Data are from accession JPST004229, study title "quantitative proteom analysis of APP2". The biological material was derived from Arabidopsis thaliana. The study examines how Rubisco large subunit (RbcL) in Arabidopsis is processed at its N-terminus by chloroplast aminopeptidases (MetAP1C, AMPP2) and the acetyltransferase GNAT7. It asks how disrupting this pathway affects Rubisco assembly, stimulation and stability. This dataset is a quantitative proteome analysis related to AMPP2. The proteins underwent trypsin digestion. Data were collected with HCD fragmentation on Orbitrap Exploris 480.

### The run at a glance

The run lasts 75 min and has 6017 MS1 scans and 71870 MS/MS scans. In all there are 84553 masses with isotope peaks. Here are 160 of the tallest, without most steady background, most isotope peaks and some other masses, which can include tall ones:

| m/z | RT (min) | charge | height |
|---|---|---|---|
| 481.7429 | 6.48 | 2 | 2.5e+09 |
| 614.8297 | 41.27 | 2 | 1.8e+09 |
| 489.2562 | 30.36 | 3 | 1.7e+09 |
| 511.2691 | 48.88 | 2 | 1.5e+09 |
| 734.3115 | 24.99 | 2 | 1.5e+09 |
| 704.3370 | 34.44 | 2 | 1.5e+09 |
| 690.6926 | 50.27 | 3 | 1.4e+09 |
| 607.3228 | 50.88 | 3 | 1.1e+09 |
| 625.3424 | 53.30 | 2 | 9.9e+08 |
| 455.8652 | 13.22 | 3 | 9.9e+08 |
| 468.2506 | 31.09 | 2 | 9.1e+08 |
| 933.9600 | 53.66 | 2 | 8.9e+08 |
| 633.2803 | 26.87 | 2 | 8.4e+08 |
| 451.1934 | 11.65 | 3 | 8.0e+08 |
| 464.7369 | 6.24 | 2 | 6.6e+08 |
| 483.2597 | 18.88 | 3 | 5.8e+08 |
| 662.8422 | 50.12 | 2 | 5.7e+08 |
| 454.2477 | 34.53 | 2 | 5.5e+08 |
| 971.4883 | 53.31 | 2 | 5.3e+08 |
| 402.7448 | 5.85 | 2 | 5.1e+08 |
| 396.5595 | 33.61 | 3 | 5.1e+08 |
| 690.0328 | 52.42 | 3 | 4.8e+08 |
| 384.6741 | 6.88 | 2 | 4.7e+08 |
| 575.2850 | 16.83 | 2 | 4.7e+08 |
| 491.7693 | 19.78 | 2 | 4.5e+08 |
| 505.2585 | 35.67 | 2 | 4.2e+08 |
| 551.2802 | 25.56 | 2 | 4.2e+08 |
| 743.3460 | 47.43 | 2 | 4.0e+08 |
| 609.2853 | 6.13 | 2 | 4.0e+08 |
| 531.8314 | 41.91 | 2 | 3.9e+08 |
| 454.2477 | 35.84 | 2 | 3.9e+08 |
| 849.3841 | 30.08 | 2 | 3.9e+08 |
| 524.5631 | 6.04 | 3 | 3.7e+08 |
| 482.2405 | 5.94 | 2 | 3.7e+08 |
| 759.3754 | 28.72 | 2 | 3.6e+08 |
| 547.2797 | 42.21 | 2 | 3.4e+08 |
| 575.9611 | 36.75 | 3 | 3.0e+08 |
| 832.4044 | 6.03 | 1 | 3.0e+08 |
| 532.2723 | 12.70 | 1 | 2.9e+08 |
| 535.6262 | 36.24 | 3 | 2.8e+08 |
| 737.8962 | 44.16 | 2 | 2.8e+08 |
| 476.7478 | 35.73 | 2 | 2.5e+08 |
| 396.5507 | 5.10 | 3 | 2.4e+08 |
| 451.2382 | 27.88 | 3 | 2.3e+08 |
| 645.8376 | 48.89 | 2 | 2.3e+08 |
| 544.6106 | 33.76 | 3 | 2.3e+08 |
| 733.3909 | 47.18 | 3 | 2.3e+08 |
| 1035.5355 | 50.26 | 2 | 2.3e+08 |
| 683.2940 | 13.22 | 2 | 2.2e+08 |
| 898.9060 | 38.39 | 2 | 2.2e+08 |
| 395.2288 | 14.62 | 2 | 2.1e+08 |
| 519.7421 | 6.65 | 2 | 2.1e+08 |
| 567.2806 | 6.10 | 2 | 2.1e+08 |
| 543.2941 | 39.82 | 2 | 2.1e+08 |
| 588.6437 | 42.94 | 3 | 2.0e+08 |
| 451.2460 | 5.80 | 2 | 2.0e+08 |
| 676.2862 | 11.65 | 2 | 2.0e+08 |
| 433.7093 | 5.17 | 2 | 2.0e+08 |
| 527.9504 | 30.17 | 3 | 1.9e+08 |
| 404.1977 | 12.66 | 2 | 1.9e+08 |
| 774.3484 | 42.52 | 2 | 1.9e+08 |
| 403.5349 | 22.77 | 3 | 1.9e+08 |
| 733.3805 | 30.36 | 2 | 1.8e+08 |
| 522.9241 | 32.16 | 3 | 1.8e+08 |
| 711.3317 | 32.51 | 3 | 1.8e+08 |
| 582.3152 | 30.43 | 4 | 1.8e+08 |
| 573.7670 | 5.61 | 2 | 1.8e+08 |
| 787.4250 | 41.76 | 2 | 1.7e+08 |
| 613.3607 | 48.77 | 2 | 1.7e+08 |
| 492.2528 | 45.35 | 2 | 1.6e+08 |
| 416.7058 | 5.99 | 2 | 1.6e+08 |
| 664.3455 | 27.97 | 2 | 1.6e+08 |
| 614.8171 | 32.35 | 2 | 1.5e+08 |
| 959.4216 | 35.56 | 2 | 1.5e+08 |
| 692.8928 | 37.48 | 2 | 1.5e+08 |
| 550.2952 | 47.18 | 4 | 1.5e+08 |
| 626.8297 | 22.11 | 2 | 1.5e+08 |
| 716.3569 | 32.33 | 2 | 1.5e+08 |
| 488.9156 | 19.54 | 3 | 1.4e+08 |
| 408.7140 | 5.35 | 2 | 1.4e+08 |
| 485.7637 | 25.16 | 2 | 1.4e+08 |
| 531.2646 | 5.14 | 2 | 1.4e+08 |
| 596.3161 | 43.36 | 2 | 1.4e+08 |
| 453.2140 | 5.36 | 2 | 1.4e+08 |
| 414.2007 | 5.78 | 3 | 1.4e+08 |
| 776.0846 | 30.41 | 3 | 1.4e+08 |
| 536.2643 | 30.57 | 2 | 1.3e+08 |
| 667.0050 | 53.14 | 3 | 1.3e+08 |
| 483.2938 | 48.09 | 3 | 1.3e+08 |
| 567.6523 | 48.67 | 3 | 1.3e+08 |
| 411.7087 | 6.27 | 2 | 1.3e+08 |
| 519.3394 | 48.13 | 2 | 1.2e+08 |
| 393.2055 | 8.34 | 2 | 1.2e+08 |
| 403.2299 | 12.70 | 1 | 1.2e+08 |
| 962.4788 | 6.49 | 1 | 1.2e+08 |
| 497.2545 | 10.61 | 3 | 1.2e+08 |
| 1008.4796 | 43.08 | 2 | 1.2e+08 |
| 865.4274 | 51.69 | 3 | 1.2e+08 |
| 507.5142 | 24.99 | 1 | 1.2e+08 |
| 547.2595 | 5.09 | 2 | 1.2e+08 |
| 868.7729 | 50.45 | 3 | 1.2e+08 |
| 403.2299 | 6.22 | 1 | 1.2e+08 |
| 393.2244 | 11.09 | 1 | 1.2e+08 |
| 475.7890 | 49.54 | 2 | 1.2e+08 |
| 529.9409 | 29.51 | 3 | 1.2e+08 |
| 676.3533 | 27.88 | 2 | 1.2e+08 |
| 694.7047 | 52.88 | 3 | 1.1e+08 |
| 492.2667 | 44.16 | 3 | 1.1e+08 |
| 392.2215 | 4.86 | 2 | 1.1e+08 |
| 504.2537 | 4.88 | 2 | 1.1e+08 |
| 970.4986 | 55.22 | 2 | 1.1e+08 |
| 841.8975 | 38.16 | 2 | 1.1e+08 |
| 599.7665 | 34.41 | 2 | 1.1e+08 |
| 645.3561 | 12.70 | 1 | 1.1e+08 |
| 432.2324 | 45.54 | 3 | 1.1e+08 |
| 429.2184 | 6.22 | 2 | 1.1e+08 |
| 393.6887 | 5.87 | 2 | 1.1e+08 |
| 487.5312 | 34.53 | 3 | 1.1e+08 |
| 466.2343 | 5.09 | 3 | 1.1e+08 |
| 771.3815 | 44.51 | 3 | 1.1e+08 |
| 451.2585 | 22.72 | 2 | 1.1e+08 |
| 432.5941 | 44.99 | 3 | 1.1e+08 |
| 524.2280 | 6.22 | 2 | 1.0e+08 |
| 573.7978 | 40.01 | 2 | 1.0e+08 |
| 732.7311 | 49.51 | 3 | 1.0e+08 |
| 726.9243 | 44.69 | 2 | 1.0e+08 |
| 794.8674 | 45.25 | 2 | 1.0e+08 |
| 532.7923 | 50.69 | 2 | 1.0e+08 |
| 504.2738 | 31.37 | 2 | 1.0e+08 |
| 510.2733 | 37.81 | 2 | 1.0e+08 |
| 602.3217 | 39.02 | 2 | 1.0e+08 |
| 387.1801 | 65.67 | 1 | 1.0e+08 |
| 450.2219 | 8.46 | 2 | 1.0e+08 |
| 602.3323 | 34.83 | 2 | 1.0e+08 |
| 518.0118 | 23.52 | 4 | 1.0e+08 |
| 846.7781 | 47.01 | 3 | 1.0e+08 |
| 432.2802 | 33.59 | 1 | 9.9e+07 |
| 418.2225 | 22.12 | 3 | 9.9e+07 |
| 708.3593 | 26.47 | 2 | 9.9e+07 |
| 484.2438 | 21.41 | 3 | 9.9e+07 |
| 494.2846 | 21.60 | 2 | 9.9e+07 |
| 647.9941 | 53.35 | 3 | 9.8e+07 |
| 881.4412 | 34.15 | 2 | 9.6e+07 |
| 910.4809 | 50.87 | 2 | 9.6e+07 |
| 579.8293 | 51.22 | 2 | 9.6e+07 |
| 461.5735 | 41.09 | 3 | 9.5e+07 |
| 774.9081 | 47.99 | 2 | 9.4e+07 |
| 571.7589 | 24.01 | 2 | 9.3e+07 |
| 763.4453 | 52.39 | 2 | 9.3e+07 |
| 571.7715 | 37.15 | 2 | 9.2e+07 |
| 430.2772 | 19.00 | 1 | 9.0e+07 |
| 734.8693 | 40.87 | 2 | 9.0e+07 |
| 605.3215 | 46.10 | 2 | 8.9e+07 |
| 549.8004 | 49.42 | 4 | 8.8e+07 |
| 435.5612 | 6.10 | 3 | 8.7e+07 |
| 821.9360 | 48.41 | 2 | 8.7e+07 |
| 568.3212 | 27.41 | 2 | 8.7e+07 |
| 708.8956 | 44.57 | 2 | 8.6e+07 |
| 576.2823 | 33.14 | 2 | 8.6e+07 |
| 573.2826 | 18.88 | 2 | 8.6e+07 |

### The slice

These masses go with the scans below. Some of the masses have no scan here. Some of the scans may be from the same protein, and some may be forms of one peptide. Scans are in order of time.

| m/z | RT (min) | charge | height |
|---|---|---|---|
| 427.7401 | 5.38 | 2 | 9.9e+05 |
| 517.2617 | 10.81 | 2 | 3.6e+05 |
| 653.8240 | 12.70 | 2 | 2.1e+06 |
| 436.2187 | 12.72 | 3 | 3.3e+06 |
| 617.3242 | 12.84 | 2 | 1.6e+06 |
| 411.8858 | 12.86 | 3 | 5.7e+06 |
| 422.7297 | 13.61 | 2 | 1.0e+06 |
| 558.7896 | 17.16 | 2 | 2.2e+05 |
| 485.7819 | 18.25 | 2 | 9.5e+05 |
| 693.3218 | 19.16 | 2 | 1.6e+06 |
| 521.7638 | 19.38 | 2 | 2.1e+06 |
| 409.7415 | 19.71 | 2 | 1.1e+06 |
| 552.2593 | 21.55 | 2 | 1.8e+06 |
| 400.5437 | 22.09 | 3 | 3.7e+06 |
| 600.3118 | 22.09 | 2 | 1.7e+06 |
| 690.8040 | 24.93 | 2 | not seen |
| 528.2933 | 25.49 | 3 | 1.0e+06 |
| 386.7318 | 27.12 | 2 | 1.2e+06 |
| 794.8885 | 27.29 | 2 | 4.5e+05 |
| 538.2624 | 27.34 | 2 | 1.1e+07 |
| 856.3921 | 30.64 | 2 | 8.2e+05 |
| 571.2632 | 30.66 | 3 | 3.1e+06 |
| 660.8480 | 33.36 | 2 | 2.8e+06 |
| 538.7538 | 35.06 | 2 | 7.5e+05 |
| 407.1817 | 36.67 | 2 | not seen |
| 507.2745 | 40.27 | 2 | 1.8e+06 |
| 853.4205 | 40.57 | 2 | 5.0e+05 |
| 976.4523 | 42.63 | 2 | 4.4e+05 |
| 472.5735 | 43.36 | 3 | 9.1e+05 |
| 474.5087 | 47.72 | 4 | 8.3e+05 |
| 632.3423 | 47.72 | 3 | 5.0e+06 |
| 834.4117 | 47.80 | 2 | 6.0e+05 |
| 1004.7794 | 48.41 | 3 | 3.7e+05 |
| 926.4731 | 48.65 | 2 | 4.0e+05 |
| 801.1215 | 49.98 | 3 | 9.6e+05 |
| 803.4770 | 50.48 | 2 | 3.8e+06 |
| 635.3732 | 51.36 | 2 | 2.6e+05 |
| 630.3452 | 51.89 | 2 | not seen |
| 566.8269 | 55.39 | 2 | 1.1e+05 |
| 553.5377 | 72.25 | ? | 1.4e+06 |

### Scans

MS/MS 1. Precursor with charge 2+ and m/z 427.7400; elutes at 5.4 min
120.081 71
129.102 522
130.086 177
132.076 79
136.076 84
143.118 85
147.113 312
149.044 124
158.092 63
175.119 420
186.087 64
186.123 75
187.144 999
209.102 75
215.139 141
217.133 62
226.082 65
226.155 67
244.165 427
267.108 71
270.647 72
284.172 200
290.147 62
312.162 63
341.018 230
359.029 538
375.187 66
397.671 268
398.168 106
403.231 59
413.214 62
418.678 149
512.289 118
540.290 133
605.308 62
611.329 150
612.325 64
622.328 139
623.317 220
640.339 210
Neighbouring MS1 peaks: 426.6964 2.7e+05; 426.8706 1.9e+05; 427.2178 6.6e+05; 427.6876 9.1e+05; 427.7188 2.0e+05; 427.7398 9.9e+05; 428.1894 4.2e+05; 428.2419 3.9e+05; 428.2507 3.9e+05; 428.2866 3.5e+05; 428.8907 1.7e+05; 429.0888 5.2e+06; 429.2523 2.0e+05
Labelled peaks: 147.113 is y1 +K, 284.172 is y2 +H, 413.214 is y3 +E, 512.289 is y4 +V, 640.339 is y5 +Q, 215.139 is b2 +TL, 129.102 is y1-18, 130.086 is y1-17, 622.328 is y5-18, 623.317 is y5-17, 312.162 is y5-17^2+, 187.144 is a2
Ranked matches:
- TLQVEHK [confident]

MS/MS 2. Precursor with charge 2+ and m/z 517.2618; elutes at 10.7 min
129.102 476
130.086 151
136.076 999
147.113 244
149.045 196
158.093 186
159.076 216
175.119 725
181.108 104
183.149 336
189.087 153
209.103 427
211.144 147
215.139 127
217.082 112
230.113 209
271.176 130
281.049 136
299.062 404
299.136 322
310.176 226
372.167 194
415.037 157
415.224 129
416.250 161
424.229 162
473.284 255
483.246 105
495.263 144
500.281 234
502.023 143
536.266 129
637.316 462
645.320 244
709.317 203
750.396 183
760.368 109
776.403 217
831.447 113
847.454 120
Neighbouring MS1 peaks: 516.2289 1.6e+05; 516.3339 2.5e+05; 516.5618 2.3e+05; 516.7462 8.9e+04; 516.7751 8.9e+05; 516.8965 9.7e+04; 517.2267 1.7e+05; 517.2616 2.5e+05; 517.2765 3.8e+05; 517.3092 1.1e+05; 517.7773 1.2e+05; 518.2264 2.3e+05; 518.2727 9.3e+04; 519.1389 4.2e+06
Labelled peaks: 147.113 is y1 +K, 536.266 is y5, 637.316 is y6 +T, 750.396 is y7 +L, 847.454 is y8 +P, 424.229 is y8^2+, 129.102 is y1-18, 130.086 is y1-17, 415.224 is y8-18^2+, 159.076 is a2
Ranked matches:
- DAPLTSSTNK [confident]

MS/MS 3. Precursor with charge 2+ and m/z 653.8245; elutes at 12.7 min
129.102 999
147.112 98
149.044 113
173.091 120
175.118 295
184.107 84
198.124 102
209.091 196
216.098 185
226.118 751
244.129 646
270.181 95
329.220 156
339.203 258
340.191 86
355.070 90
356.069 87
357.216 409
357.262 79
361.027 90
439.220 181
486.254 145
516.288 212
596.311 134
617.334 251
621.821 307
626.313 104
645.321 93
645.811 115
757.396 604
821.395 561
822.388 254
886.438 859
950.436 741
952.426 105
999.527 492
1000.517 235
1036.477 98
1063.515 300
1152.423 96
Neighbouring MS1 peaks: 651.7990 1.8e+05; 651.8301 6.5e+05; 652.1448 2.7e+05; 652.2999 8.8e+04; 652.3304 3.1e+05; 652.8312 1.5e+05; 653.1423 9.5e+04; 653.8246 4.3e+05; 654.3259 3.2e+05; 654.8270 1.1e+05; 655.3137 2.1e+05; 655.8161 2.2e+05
Labelled peaks: 175.118 is y1 +R, 516.288 is y5, 617.334 is y6 +T, 821.395 is y8 +GM[Oxidation], 950.436 is y9 +E, 1063.515 is y10 +I, 596.311 is y11^2+ +K, 244.129 is b2 +DK, 357.216 is b3 +I, 486.254 is b4 +E, 757.396 is y8-64, 886.438 is y9-64, 999.527 is y10-64, 226.118 is b2-18, 339.203 is b3-18, 340.191 is b3-17, 626.313 is b6-64, 329.220 is a3, 621.821 is prec-64^2+
Ranked matches:
- DKIEGM[Oxidation]TGANVR [confident]

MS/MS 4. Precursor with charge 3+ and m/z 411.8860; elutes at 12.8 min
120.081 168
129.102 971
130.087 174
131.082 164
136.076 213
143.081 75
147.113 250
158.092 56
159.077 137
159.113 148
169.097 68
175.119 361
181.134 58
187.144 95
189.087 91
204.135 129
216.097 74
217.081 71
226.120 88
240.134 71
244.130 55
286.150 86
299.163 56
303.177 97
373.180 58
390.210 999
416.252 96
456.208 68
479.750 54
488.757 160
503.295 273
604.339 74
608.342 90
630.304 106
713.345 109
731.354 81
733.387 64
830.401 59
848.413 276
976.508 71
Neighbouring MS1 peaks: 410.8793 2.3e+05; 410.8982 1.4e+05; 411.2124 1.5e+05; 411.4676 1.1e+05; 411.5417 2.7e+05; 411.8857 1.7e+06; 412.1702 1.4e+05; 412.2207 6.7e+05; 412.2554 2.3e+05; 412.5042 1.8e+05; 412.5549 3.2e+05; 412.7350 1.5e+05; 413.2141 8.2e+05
Labelled peaks: 175.119 is y1 +R, 303.177 is y2 +Q, 390.210 is y3 +S, 503.295 is y4 +L, 604.339 is y5 +T, 733.387 is y6 +E, 848.413 is y7 +D, 976.508 is y8 +K, 488.757 is y8^2+, 159.077 is b2 +AS, 630.304 is b6, 731.354 is b7 +T, 158.092 is y1-17, 286.150 is y2-17, 373.180 is y3-17, 830.401 is y7-18, 479.750 is y8-18^2+, 240.134 is b3-18, 713.345 is b7-18, 131.082 is a2, 216.097 is internal SQ, 244.130 is internal KD
Ranked matches:
- ASVKDETLSQR [confident]

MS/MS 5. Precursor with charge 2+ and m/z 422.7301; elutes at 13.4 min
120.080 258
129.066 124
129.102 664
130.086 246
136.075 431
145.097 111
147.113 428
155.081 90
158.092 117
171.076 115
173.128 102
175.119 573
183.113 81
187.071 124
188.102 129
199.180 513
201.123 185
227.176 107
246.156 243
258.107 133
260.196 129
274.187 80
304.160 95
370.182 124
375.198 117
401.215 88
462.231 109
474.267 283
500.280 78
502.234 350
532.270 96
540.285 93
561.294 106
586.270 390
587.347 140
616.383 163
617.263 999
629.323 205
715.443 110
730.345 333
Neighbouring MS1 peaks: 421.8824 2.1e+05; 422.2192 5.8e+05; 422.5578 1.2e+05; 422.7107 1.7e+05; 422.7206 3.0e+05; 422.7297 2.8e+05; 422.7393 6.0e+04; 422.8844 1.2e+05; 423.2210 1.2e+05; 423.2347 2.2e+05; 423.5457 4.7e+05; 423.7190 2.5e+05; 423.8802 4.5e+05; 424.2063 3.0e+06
Labelled peaks: 175.119 is y1 +R, 304.160 is y2 +E, 375.198 is y3 +A, 474.267 is y4 +V, 587.347 is y5 +I, 129.066 is b2 +AG, 258.107 is b3 +E, 158.092 is y1-17
Ranked matches:
- AGEIVAER [confident]

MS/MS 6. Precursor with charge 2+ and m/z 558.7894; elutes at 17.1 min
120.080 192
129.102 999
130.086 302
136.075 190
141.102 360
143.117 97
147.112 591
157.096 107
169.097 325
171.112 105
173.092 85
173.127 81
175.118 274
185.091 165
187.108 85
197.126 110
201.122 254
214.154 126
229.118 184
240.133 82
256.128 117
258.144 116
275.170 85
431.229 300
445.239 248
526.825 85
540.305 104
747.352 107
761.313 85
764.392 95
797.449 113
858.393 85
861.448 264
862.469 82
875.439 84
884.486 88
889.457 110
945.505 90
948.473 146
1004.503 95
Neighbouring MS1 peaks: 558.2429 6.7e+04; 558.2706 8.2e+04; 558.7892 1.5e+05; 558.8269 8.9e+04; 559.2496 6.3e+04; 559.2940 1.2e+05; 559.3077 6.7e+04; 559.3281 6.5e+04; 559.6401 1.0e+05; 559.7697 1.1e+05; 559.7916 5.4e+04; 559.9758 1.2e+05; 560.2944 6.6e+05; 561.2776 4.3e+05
Labelled peaks: 147.112 is y1 +K, 275.170 is y2 +Q, 764.392 is y7, 861.448 is y8 +P, 431.229 is y8^2+, 948.473 is y9 +S, 169.097 is b2 +AP, 256.128 is b3 +S, 129.102 is y1-18, 130.086 is y1-17, 258.144 is y2-17, 797.449 is y8-64, 884.486 is y9-64, 141.102 is a2
Ranked matches:
- APSPASM[Oxidation]AIQK [confident]

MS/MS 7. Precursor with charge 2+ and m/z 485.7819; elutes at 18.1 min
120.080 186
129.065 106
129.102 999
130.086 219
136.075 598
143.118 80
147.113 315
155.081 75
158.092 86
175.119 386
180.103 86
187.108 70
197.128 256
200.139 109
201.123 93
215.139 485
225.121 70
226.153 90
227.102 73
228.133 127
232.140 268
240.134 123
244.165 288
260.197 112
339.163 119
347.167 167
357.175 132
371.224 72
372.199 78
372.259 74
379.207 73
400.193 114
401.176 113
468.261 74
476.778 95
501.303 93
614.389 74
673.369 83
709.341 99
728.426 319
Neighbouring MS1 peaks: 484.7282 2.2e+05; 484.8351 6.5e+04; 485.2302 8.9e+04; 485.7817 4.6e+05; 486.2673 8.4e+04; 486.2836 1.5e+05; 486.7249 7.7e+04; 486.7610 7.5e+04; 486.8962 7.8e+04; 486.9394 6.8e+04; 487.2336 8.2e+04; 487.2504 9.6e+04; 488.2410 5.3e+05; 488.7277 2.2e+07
Labelled peaks: 147.113 is y1 +K, 244.165 is y2 +P, 372.259 is y3 +K, 501.303 is y4 +E, 614.389 is y5 +L, 728.426 is y6 +N, 357.175 is b3 +EIN, 129.102 is y1-18, 130.086 is y1-17, 226.153 is y2-18, 225.121 is b2-18, 339.163 is b3-18, 215.139 is a2, 476.778 is prec-18^2+
Ranked matches:
- EINLEKPK [confident]

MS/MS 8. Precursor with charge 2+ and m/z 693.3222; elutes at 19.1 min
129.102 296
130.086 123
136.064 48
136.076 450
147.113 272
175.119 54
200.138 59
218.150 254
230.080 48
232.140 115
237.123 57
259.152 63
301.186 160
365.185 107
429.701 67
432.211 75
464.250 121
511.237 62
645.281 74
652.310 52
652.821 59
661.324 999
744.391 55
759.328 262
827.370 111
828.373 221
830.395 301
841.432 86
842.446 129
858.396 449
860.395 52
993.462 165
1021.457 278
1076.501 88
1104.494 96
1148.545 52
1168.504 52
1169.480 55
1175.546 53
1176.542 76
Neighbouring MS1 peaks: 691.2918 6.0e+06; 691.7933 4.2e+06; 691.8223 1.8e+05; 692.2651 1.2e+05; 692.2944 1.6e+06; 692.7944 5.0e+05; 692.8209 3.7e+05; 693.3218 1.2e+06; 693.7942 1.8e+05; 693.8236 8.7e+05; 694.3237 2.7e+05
Labelled peaks: 147.113 is y1 +K, 218.150 is y2 +A, 365.185 is y3 +M[Oxidation], 645.281 is b5, 759.328 is b6 +N, 858.396 is b7 +V, 429.701 is b7^2+, 1021.457 is b8 +Y, 511.237 is b8^2+, 1168.504 is b9 +M[Oxidation], 129.102 is y1-18, 130.086 is y1-17, 200.138 is y2-18, 301.186 is y3-64, 464.250 is y4-64, 1104.494 is b9-64, 830.395 is a7, 993.462 is a8, 661.324 is prec-64^2+, 136.076 is imm. Y
Ranked matches:
- [Acetyl]-STREENVYM[Oxidation]AK [confident]

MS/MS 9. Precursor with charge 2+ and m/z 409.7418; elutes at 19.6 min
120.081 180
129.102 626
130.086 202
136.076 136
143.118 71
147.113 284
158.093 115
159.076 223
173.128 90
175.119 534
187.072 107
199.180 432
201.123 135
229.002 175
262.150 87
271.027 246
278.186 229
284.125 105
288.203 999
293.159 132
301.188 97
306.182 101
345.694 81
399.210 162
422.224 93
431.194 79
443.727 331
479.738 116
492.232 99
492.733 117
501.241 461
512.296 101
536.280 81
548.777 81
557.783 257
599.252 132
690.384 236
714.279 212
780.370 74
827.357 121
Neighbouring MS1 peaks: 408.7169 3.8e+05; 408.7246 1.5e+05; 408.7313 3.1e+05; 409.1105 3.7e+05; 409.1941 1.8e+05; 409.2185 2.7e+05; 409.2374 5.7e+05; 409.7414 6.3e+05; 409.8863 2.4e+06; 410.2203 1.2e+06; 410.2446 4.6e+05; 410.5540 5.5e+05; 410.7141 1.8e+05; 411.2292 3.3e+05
Labelled peaks: 147.113 is y1 +K, 690.384 is y6, 345.694 is y6^2+, 129.102 is y1-18, 130.086 is y1-17, 120.081 is imm. F
Ranked matches:
- KPADFLK [tentative]

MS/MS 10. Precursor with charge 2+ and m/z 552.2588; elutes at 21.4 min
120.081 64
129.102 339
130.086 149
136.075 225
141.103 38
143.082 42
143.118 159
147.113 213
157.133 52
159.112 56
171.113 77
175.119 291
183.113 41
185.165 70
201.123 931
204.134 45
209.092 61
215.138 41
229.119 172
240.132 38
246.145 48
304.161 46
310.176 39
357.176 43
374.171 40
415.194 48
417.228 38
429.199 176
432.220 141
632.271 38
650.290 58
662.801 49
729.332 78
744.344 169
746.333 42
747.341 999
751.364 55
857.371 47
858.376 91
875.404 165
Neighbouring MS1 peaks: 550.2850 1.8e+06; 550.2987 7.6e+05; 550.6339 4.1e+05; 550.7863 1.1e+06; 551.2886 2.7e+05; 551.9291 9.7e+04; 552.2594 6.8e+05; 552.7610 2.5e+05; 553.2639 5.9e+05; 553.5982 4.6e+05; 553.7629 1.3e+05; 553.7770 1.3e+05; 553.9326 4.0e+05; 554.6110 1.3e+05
Labelled peaks: 175.119 is y1 +R, 304.161 is y2 +E, 432.220 is y3 +Q, 650.290 is y4 +W[Dioxidation], 747.341 is y5 +P, 374.171 is y5^2+, 875.404 is y6 +Q, 229.119 is b2 +DI, 357.176 is b3 +Q, 415.194 is y3-17, 729.332 is y5-18, 858.376 is y6-17, 429.199 is y6-18^2+, 201.123 is a2
Ranked matches:
- DIQPW[Dioxidation]QER [fairly confident]

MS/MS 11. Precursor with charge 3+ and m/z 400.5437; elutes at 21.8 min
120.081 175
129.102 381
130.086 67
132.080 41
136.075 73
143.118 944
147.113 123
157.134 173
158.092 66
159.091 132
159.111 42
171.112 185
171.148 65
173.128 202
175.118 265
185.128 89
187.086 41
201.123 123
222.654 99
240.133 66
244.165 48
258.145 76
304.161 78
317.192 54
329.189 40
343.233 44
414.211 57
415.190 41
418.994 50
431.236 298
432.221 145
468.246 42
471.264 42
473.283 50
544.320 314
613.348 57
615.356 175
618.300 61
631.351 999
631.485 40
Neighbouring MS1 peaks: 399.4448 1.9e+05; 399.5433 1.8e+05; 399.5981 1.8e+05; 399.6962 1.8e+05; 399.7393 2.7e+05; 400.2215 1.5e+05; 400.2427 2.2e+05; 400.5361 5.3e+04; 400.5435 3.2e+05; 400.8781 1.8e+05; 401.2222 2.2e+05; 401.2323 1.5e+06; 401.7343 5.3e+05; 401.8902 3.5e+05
Relative to scan 10, the neutral mass is about 96.11 Da heavier. Recurring here: scan 10's y1, y2 and y3.
Labelled peaks: 175.118 is y1 +R, 304.161 is y2 +E, 432.221 is y3 +Q, 618.300 is y4 +W, 158.092 is y1-17, 414.211 is y3-18, 415.190 is y3-17, 468.246 is b4-17, 159.091 is imm. W
Ranked matches:
- KDIQPWQER [fairly confident]

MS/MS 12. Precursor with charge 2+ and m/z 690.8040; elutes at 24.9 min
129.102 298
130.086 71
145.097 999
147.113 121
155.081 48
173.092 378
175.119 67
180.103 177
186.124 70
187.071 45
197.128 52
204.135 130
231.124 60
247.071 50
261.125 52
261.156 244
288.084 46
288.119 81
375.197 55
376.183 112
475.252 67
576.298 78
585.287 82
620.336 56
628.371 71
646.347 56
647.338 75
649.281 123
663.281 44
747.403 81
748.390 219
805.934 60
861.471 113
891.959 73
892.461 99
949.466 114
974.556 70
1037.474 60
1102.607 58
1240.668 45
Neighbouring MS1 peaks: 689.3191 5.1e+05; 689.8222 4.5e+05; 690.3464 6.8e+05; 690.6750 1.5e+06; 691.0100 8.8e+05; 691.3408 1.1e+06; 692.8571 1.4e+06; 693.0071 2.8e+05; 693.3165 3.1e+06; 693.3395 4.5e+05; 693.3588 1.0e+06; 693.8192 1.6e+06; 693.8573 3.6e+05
Labelled peaks: 147.113 is y1 +K, 649.281 is y5, 261.125 is b2 +LM[Oxidation], 129.102 is y1-18, 130.086 is y1-17, 585.287 is y5-64, 197.128 is b2-64
Ranked matches:
- LM[Oxidation]ENIDPEEM[Oxidation]K [fairly confident]
Another precursor seems to contribute: TADGDEGGKHQLITATVNGGK (3+, m/z 690.35): 173.092 is b2, 204.135 is y2, 261.156 is y3, 288.119 is b3, 375.197 is y4, 646.347 is y7, 747.403 is y8

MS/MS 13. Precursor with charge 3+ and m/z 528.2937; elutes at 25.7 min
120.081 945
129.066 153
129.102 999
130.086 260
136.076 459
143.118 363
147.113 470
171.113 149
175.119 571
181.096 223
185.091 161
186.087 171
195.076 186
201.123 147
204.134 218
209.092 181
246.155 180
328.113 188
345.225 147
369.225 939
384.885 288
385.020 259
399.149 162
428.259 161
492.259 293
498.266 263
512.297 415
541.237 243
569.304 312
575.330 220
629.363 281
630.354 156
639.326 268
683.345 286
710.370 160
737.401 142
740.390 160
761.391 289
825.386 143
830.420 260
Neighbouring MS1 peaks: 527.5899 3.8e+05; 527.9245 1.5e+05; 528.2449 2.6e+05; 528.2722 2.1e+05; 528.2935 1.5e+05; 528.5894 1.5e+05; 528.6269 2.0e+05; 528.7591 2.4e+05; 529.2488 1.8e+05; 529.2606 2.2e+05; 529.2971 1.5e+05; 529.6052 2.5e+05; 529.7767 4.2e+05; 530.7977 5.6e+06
Labelled peaks: 147.113 is y1 +K, 204.134 is y2 +G, 629.363 is y7, 512.297 is b5, 129.102 is y1-18, 130.086 is y1-17, 740.390 is y8-17, 737.401 is b8-18, 710.370 is b16-17^2+
Ranked matches:
- RLGANVGSAQGPTGLGK [fairly confident]

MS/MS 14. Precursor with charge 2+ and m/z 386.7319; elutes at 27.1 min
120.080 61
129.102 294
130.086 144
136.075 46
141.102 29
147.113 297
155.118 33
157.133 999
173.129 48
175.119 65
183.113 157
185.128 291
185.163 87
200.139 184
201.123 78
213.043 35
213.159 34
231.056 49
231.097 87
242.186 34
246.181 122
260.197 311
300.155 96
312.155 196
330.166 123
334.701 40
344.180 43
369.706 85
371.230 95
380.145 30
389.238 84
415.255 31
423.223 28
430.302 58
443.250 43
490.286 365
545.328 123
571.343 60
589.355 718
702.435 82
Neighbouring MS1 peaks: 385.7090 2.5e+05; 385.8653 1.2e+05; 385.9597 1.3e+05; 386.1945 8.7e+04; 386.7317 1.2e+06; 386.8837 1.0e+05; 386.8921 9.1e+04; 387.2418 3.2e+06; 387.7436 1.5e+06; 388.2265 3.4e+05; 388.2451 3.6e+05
Labelled peaks: 147.113 is y1 +K, 246.181 is y2 +V, 430.302 is y4 +AI, 545.328 is y5 +D, 129.102 is y1-18, 130.086 is y1-17, 200.139 is a2
Ranked matches:
- NLDAIVK [fairly confident]

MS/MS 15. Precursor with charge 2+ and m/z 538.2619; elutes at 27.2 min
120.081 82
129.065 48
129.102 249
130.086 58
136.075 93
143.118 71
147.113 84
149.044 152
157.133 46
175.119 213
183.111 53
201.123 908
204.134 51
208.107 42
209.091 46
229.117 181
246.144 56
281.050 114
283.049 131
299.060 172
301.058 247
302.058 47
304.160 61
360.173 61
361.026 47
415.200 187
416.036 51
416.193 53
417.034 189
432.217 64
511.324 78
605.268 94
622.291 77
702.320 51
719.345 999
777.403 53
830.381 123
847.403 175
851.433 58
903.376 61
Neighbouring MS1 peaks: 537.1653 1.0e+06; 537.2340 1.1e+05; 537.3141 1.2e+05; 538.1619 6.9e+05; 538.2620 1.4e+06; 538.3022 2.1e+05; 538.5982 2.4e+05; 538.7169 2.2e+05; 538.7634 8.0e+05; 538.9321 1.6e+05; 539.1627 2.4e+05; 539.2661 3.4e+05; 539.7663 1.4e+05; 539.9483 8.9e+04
Relative to scan 10, this peptide measures about 27.99 Da lighter. The peaks in common include scan 10's b2, y1, y2 and y3. Shifted by that mass, divided by the ion's charge: scan 10's y4 to 622.291, y5 to 719.345, y5^2+ to 360.173, y6 to 847.403.
Labelled peaks: 175.119 is y1 +R, 304.160 is y2 +E, 432.217 is y3 +Q, 622.291 is y4 +W[Trp->Kynurenin], 719.345 is y5 +P, 360.173 is y5^2+, 847.403 is y6 +Q, 229.117 is b2 +DI, 605.268 is y4-17, 702.320 is y5-17, 830.381 is y6-17, 201.123 is a2, 416.193 is internal QPW[Trp->Kynurenin]
Ranked matches:
- DIQPW[Trp->Kynurenin]QER [fairly confident]

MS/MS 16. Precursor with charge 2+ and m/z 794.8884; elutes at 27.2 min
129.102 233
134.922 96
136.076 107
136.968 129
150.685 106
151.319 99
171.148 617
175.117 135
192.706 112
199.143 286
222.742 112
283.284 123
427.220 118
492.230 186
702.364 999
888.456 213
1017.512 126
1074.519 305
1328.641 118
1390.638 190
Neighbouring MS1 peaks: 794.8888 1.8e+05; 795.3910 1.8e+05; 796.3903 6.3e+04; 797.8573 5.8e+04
Labelled peaks: 492.230 is y4, 702.364 is y6 +PL, 888.456 is y8 +SV, 1017.512 is y9 +E, 1074.519 is y10 +G, 1390.638 is y13 +DSN, 199.143 is b2 +VV, 129.102 is y1-18, 171.148 is a2, 427.220 is internal PLSE
Ranked matches:
- VVDSNGESVPLSEEK [fairly confident]

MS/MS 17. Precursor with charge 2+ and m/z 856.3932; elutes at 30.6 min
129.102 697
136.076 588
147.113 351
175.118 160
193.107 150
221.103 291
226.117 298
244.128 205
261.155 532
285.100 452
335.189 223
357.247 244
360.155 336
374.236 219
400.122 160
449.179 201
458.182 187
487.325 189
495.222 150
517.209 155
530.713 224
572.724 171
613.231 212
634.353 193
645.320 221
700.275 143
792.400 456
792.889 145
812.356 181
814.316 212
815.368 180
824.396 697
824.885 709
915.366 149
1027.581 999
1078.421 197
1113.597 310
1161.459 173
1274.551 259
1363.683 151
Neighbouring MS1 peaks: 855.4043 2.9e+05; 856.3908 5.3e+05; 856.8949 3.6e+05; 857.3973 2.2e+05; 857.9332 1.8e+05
Labelled peaks: 147.113 is y1 +K, 261.155 is y2 +N, 374.236 is y3 +I, 487.325 is y4 +L, 634.353 is y5 +M[Oxidation], 285.100 is b2 +HM[Oxidation], 400.122 is b3 +D, 700.275 is b7, 814.316 is b8 +N, 915.366 is b9 +T, 458.182 is b9^2+, 1078.421 is b10 +Y, 613.231 is b11^2+ +M[Oxidation], 129.102 is y1-18, 244.128 is y2-17, 1363.683 is y13-64, 221.103 is b2-64, 449.179 is b9-18^2+, 530.713 is b10-18^2+, 1161.459 is b11-64, 824.396 is prec-64^2+, 136.076 is imm. Y
Ranked matches:
- HM[Oxidation]DGSGVNTYM[Oxidation]LINK [confident]

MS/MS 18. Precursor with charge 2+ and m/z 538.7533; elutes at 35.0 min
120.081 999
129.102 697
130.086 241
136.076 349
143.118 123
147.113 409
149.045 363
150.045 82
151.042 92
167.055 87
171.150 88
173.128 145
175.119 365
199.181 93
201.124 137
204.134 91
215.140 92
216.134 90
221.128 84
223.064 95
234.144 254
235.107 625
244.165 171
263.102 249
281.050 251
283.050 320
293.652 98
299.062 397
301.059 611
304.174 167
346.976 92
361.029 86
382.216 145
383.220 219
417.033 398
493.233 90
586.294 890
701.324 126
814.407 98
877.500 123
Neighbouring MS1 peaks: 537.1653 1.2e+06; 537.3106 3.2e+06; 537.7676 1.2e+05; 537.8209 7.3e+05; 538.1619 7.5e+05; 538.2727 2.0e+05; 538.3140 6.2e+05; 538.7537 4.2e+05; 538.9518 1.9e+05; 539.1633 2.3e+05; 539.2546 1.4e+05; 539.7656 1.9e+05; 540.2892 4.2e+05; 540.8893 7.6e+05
Labelled peaks: 175.119 is y1 +R, 586.294 is y5, 293.652 is y5^2+, 701.324 is y6 +D, 814.407 is y7 +L, 263.102 is b2 +DF, 235.107 is a2, 120.081 is imm. F
Ranked matches:
- DFLDPAQDR [confident]

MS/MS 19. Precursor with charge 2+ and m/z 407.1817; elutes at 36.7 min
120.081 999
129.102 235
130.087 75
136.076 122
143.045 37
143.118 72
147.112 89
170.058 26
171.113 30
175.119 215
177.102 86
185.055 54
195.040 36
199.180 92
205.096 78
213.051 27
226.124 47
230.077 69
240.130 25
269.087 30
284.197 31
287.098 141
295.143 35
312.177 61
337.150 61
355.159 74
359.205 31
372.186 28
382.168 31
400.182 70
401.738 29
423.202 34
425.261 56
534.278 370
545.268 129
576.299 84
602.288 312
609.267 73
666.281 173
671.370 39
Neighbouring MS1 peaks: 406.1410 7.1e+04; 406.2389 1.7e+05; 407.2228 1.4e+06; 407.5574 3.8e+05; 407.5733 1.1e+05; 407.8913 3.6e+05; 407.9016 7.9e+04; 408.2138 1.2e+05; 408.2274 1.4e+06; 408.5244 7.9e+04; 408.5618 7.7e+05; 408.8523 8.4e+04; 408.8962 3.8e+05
Labelled peaks: 175.119 is y1 +R, 423.202 is y3 +TM[Oxidation], 609.267 is y5 +GE, 666.281 is y6 +G, 205.096 is b2 +FG, 359.205 is y3-64, 545.268 is y5-64, 602.288 is y6-64, 177.102 is a2, 120.081 is imm. F
Ranked matches:
- FGGETM[Oxidation]R [fairly confident]

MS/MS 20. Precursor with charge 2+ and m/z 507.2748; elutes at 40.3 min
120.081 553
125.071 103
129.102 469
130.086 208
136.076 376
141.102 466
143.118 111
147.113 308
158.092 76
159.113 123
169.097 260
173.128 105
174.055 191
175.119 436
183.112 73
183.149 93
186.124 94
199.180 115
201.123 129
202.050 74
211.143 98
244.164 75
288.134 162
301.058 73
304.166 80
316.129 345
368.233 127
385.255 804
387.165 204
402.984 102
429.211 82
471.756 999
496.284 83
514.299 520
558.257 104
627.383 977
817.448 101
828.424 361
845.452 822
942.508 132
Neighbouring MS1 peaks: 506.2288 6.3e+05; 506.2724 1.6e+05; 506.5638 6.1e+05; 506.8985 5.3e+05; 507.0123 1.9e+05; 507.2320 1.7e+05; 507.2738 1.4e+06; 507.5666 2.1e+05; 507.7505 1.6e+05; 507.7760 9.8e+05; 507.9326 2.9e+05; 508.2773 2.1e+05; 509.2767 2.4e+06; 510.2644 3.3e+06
Labelled peaks: 175.119 is y1 +R, 385.255 is y3 +PL, 514.299 is y4 +E, 627.383 is y5 +L, 845.452 is y6 +W[Dioxidation], 942.508 is y7 +P, 471.756 is y7^2+, 169.097 is b2 +AP, 387.165 is b3 +W[Dioxidation], 158.092 is y1-17, 368.233 is y3-17, 496.284 is y4-18, 828.424 is y6-17, 141.102 is a2, 183.149 is internal PL-28, 211.143 is internal PL, 288.134 is internal PW[Dioxidation]-28, 316.129 is internal PW[Dioxidation], 429.211 is internal PW[Dioxidation]L, 558.257 is internal PW[Dioxidation]LE
Ranked matches:
- APW[Dioxidation]LEPLR [fairly confident]

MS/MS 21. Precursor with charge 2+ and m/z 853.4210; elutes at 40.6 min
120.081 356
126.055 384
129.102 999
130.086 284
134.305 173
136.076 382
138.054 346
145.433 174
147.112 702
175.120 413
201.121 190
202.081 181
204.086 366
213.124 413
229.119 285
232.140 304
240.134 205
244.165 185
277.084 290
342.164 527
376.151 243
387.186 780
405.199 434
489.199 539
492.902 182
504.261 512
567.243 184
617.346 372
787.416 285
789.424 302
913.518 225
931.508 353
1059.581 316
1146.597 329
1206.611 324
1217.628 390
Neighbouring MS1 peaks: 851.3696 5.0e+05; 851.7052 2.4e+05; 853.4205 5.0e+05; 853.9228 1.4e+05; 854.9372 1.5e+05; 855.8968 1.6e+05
Labelled peaks: 147.112 is y1 +K, 405.199 is y3 +EE, 504.261 is y4 +V, 617.346 is y5 +L, 931.508 is y8 +SQV, 1059.581 is y9 +Q, 1146.597 is y10 +S, 1217.628 is y11 +A, 213.124 is b2 +[Acetyl]-AV, 342.164 is b3 +E, 489.199 is b4 +M[Oxidation], 129.102 is y1-18, 130.086 is y1-17, 387.186 is y3-18, 201.121 is internal VE-28, 229.119 is internal VE, 277.084 is internal EM[Oxidation], 376.151 is internal VEM[Oxidation]
Ranked matches:
- [Acetyl]-AVEM[Oxidation]ASQSQVLVEEK [confident]

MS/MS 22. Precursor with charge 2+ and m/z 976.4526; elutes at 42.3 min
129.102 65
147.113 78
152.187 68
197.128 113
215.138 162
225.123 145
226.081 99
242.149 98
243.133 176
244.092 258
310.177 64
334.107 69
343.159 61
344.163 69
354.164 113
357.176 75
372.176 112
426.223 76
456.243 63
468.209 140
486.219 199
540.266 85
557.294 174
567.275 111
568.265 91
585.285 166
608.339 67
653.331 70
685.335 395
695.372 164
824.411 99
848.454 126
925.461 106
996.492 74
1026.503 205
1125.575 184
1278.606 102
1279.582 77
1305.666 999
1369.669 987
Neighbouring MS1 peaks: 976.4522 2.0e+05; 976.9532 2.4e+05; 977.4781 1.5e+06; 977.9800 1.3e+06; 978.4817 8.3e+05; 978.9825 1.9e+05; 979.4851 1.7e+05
Labelled peaks: 147.113 is y1 +K, 848.454 is y8, 1278.606 is y12, 242.149 is b2 +IQ, 129.102 is y1-18, 225.123 is b2-17
Ranked matches:
- IQADM[Oxidation]VDDEAPFEVSAAK [tentative]

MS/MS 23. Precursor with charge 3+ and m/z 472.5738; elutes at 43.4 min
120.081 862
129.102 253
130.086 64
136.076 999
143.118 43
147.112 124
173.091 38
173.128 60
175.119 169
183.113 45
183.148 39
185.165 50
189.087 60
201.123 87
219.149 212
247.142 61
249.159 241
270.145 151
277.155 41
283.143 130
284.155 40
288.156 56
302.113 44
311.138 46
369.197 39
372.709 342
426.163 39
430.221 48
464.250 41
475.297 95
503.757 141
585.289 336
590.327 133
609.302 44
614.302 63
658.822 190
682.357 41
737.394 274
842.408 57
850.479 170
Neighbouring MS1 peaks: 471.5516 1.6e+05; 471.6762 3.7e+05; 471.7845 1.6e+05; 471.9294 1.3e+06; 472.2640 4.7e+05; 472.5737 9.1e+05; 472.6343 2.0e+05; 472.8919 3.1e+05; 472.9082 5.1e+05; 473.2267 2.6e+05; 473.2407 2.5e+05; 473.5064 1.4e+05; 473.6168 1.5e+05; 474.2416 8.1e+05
Labelled peaks: 175.119 is y1 +R, 372.709 is y6^2+, 430.221 is y7^2+ +D, 503.757 is y8^2+ +F, 585.289 is y9^2+ +Y, 658.822 is y10^2+ +F, 247.142 is b2 +VF, 842.408 is b7, 614.302 is y5-17, 219.149 is a2, 283.143 is internal FY-28, 311.138 is internal FY, 426.163 is internal YFD, 120.081 is imm. F, 136.076 is imm. Y
Ranked matches:
- VFYFDIGENRR [confident]
Another precursor seems to contribute: YLSTVLFDATRK (3+, m/z 471.93): 147.112 is y1, 277.155 is b2, 475.297 is y4, 590.327 is y5, 737.394 is y6, 850.479 is y7

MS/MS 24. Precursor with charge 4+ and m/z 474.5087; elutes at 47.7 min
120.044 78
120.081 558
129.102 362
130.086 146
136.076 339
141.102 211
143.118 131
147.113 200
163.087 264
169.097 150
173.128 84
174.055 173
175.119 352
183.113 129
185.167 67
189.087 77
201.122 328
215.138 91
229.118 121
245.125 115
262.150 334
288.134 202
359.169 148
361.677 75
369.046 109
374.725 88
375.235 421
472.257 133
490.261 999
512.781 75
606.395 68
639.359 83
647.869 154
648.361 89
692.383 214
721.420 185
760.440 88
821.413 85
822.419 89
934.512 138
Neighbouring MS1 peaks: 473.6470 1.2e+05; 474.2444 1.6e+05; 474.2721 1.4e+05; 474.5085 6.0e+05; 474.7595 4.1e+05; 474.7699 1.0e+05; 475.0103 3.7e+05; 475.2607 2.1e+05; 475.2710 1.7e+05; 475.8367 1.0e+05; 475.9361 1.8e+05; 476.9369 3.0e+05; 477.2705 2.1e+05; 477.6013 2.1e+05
Labelled peaks: 175.119 is y1 +R, 262.150 is y2 +S, 375.235 is y3 +L, 490.261 is y4 +D, 647.869 is y12^2+, 169.097 is b2 +AP, 359.169 is b3 +W[Trp->Kynurenin], 472.257 is b4 +L, 512.781 is b9^2+, 245.125 is y2-17, 639.359 is y12-17^2+, 141.102 is a2, 173.128 is internal LS-28, 183.113 is internal LS-18, 201.122 is internal LS, 229.118 is internal LD, 288.134 is internal PW[Trp->Kynurenin]
Ranked matches:
- APW[Trp->Kynurenin]LEPLRGPNGLDLSR [fairly confident]

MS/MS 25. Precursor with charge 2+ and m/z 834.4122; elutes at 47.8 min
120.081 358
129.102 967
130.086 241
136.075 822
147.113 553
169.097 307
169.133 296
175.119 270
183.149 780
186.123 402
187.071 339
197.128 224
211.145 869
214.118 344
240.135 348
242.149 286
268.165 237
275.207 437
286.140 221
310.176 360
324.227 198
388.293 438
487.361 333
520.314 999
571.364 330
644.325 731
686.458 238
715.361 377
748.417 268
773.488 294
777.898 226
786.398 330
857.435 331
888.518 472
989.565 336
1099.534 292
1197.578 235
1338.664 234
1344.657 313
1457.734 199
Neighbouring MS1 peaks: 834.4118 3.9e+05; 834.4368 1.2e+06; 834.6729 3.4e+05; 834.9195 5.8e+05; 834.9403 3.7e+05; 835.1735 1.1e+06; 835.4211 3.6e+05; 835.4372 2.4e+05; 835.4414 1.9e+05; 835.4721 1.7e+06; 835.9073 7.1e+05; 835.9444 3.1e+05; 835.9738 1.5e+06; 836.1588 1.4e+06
Labelled peaks: 147.113 is y1 +K, 310.176 is y2 +Y, 520.314 is y4 +PI, 748.417 is y6 +DI, 187.071 is b2 +EG, 286.140 is b3 +V, 129.102 is y1-18, 130.086 is y1-17, 324.227 is internal IPI, 136.075 is imm. Y
Ranked matches:
- EGVYDENIDIPIYK [fairly confident]

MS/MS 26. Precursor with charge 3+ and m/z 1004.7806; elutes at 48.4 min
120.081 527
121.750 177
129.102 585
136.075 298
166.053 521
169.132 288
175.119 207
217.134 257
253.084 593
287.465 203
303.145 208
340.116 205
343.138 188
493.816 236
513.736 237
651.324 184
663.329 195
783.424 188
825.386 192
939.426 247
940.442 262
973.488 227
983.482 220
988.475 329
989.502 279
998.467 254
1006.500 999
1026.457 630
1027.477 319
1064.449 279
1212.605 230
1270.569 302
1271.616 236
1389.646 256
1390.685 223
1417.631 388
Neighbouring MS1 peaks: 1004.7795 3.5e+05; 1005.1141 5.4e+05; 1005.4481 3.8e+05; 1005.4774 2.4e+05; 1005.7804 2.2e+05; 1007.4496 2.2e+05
Labelled peaks: 166.053 is y1 +M[Oxidation], 253.084 is y2 +S, 340.116 is y3 +S, 1064.449 is y9, 825.386 is b7, 939.426 is b8 +N, 1026.457 is b9 +S, 513.736 is b9^2+, 1270.569 is b11 +PF, 1417.631 is b12 +F, 303.145 is b2-17, 998.467 is a9, 1389.646 is a12, 120.081 is imm. F, 136.075 is imm. Y
Ranked matches:
- YRPASSYNSPFFTTNSGAPVWNNNSSM[Oxidation] [fairly confident]

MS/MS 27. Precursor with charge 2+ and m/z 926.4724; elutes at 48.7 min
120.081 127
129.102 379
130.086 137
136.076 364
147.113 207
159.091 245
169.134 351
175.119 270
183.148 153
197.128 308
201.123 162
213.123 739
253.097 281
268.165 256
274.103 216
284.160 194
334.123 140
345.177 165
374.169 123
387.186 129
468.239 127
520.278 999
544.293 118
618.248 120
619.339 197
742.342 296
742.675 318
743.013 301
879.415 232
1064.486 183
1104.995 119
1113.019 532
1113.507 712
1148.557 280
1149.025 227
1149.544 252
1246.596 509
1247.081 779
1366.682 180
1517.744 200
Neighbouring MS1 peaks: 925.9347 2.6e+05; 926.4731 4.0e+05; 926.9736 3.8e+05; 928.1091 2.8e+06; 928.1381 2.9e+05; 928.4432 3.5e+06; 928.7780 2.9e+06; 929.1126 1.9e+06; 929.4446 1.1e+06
Labelled peaks: 147.113 is y1 +K, 520.278 is y4 +PFE, 619.339 is y5 +V, 1366.682 is y11, 201.123 is b2 +IS, 387.186 is b4 +EG, 129.102 is y1-18, 130.086 is y1-17, 468.239 is b5-18, 274.103 is internal SEG, 374.169 is internal PFE, 120.081 is imm. F, 136.076 is imm. Y
Ranked matches:
- ISEGVYEENVIVPFEK [fairly confident]

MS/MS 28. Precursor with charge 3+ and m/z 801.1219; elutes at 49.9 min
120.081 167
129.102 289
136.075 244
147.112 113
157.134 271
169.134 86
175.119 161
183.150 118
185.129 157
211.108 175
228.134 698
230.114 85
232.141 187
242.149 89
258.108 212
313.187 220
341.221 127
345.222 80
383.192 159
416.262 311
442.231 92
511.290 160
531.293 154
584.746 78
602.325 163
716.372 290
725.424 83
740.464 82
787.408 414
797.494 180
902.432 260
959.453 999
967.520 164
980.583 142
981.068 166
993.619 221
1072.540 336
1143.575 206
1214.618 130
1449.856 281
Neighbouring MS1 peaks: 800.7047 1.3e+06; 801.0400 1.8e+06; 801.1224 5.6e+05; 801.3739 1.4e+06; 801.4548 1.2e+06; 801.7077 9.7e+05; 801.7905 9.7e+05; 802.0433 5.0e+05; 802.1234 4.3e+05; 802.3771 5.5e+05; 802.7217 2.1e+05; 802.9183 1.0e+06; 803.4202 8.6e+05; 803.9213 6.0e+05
Labelled peaks: 147.112 is y1 +K, 740.464 is y7, 797.494 is y8 +G, 993.619 is y10 +PV, 1449.856 is y14, 725.424 is y14^2+, 980.583 is y19^2+, 185.129 is b2 +AL, 313.187 is b3 +Q, 442.231 is b4 +E, 129.102 is y1-18, 157.134 is a2, 383.192 is internal PGLD, 511.290 is internal PGLDK, 136.075 is imm. Y
Ranked matches:
- ALQEPGLDKPPVYPVGPLVNIGK [fairly confident]

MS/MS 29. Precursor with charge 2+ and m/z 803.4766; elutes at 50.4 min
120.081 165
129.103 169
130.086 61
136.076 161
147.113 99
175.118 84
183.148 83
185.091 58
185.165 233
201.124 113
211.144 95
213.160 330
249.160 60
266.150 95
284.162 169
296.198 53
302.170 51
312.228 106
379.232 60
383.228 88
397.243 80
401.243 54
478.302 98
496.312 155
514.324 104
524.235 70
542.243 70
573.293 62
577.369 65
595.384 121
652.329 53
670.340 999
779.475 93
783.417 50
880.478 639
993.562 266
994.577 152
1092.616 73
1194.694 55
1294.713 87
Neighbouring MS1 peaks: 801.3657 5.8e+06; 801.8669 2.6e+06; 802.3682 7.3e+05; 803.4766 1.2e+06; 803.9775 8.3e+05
Labelled peaks: 147.113 is y1 +K, 573.293 is y5, 670.340 is y6 +P, 783.417 is y7 +L, 880.478 is y8 +P, 993.562 is y9 +I, 1092.616 is y10 +V, 1294.713 is y12 +TT, 213.160 is b2 +VL, 312.228 is b3 +V, 514.324 is b5 +TT, 129.103 is y1-18, 130.086 is y1-17, 652.329 is y6-18, 496.312 is b5-18, 595.384 is b6-18, 185.165 is a2, 183.148 is internal IP-28, 201.124 is internal VT, 211.144 is internal IP, 266.150 is internal PPA, 284.162 is internal VTT-18, 302.170 is internal VTT, 379.232 is internal LPPA, 524.235 is internal PPAEE
Ranked matches:
- VLVTTVIPLPPAEEK [confident]

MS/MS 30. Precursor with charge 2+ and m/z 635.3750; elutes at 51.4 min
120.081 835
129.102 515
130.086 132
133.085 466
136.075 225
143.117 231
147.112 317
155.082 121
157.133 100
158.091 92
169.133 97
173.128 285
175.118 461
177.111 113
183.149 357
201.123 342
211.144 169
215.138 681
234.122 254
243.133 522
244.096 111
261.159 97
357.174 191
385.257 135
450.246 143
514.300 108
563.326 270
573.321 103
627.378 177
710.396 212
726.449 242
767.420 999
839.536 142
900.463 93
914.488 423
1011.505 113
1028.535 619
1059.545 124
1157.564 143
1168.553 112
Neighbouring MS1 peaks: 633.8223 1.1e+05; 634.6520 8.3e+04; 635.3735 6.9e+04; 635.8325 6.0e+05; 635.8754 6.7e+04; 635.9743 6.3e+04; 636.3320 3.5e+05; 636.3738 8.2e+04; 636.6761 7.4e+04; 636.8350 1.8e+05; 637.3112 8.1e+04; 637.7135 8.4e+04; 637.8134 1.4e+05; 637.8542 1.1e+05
Labelled peaks: 175.118 is y1 +R, 385.257 is y3 +PL, 514.300 is y4 +E, 627.378 is y5 +L, 726.449 is y6 +V, 839.536 is y7 +L, 201.123 is b2 +SL, 158.091 is y1-17, 173.128 is a2
Ranked matches:
- SLTELVLEPLR [confident]

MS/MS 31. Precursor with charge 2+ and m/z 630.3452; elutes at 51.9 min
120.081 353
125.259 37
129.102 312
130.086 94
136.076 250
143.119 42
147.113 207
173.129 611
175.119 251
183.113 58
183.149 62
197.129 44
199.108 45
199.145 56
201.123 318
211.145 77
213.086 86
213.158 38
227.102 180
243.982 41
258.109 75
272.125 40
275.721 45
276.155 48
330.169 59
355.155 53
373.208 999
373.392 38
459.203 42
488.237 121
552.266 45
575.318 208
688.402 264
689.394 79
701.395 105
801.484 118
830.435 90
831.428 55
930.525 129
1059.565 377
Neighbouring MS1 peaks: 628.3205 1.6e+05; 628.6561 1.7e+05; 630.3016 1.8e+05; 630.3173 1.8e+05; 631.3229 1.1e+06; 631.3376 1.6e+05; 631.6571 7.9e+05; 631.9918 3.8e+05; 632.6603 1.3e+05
Labelled peaks: 175.119 is y1 +R, 575.318 is y5, 688.402 is y6 +I, 801.484 is y7 +I, 930.525 is y8 +E, 1059.565 is y9 +E, 201.123 is b2 +TV, 330.169 is b3 +E, 459.203 is b4 +E, 183.113 is b2-18, 173.129 is a2
Ranked matches:
- TVEEIISALER [confident]

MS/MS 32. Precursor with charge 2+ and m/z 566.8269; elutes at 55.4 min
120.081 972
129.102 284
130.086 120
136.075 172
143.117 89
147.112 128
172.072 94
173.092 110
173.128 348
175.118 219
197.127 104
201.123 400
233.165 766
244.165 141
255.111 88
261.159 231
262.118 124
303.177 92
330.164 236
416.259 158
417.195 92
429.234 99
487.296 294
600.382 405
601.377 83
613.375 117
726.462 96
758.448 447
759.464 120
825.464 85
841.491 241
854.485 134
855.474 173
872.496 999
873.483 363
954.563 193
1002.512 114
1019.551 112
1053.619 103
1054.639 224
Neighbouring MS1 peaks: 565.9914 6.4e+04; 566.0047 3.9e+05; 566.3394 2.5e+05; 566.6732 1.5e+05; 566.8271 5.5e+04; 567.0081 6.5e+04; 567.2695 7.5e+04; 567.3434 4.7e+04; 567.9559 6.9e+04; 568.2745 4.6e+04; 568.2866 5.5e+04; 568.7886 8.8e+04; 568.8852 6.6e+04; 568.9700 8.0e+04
Labelled peaks: 175.118 is y1 +R, 303.177 is y3 +AG, 416.259 is y4 +L, 487.296 is y5 +A, 600.382 is y6 +L, 758.448 is y8 +GT, 872.496 is y9 +N, 1019.551 is y10 +F, 261.159 is b2 +LF, 854.485 is y9-18, 855.474 is y9-17, 233.165 is a2, 172.072 is internal NG, 262.118 is internal FN, 120.081 is imm. F
Ranked matches:
- LFNGTLALAGR [confident]

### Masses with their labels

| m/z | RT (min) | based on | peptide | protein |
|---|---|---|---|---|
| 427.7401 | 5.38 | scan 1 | TLQVEHK | PURA1 |
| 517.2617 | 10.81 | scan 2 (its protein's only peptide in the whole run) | DAPLTSSTNK | DUF7733 domain-containing protein (A0A178UH76) (rests on one peptide) |
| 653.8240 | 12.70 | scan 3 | DKIEGM[Oxidation]TGANVR | PURA1 |
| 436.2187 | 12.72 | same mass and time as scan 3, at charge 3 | DKIEGM[Oxidation]TGANVR | PURA1 |
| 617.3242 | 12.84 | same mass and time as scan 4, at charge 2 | ASVKDETLSQR | CRR41 |
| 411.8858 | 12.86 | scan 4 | ASVKDETLSQR | CRR41 |
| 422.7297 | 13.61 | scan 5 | AGEIVAER | CRR41 |
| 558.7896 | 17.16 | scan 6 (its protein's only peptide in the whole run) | APSPASM[Oxidation]AIQK | PCO3 (rests on one peptide) |
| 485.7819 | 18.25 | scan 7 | EINLEKPK | CRR41 |
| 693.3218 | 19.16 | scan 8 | [Acetyl]-STREENVYM[Oxidation]AK | GRF3 |
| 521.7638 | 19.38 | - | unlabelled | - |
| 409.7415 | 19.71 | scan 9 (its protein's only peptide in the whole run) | KPADFLK (uncertain) | MOS4, if the peptide is right (rests on one peptide) |
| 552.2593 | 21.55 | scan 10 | DIQPW[Dioxidation]QER | psbC |
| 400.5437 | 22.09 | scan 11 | KDIQPWQER | psbC |
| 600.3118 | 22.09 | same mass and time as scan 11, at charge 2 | KDIQPWQER | psbC |
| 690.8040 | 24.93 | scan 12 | LM[Oxidation]ENIDPEEM[Oxidation]K | At4g32130 |
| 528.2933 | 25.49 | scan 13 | RLGANVGSAQGPTGLGK | psbC |
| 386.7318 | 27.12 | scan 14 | NLDAIVK | At5g13450 |
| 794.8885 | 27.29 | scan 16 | VVDSNGESVPLSEEK | ACA11 |
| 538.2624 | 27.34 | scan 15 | DIQPW[Trp->Kynurenin]QER | psbC |
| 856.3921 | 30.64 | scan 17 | HM[Oxidation]DGSGVNTYM[Oxidation]LINK | CAT2 |
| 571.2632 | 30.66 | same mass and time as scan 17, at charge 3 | HM[Oxidation]DGSGVNTYM[Oxidation]LINK | CAT2 |
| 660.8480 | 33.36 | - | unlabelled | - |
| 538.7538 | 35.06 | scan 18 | DFLDPAQDR | UGT72B1 |
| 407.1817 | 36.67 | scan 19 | FGGETM[Oxidation]R | psbC |
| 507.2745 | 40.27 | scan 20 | APW[Dioxidation]LEPLR | psbC |
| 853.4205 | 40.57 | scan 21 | [Acetyl]-AVEM[Oxidation]ASQSQVLVEEK | CHY1 |
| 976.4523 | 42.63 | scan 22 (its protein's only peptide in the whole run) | IQADM[Oxidation]VDDEAPFEVSAAK (uncertain) | PMI1, if the peptide is right (rests on one peptide) |
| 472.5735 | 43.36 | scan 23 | VFYFDIGENRR | PURA1 |
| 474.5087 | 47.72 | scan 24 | APW[Trp->Kynurenin]LEPLRGPNGLDLSR | psbC |
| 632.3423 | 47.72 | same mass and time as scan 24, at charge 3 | APW[Trp->Kynurenin]LEPLRGPNGLDLSR | psbC |
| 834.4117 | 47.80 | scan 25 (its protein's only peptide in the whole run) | EGVYDENIDIPIYK | PME12 (rests on one peptide) |
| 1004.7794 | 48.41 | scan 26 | YRPASSYNSPFFTTNSGAPVWNNNSSM[Oxidation] | CAT2 |
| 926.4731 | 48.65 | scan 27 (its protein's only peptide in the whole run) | ISEGVYEENVIVPFEK | PME51 (rests on one peptide) |
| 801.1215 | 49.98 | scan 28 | ALQEPGLDKPPVYPVGPLVNIGK | UGT72B1 |
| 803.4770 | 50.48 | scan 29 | VLVTTVIPLPPAEEK | At5g13450 |
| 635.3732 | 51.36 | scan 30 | SLTELVLEPLR | At4g32130 |
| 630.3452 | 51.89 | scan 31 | TVEEIISALER | CHY1 |
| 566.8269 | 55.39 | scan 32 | LFNGTLALAGR | psbC |
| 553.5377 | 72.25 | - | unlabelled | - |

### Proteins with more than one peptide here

- Scans 1, 3 and 23: 3 peptides of Transcription factor Pur-alpha 1 (PURA1, Q9SKZ1). These scans cover residues 35-41, 105-115 and 278-289 of its 296 residues.
- Scans 4, 5 and 7: 3 peptides of Protein CHLORORESPIRATORY REDUCTION 41, chloroplastic (CRR41, Q9C685). These scans cover residues 103-110, 138-145 and 183-193 of its 211 residues.
- Scans 10, 11, 13, 15, 19, 20, 24 and 32: 7 peptides of Photosystem II CP43 reaction center protein (psbC, P56778). These scans cover residues 16-26, 323-339, 351-357, 363-379 and 382-390 of its 473 residues.
- Scans 12 and 30: 2 peptides of ER membrane protein complex subunit 7 homolog (At4g32130, Q8VY97). These scans cover residues 122-132 and 170-180 of its 202 residues.
- Scans 14 and 29: 2 peptides of ATP synthase subunit O, mitochondrial (At5g13450, Q96251). These scans cover residues 140-146 and 161-175 of its 238 residues.
- Scans 17 and 26: 2 peptides of Catalase-2 (CAT2, P25819). These scans cover residues 6-32 and 201-215 of its 492 residues.
- Scans 18 and 28: 2 peptides of UDP-glycosyltransferase 72B1 (UGT72B1, Q9M156). These scans cover residues 181-189 and 225-247 of its 480 residues.
- Scans 21 and 31: 2 peptides of 3-hydroxyisobutyryl-CoA hydrolase 1 (CHY1, Q9LKJ1). These scans cover residues 2-16 and 246-256 of its 378 residues.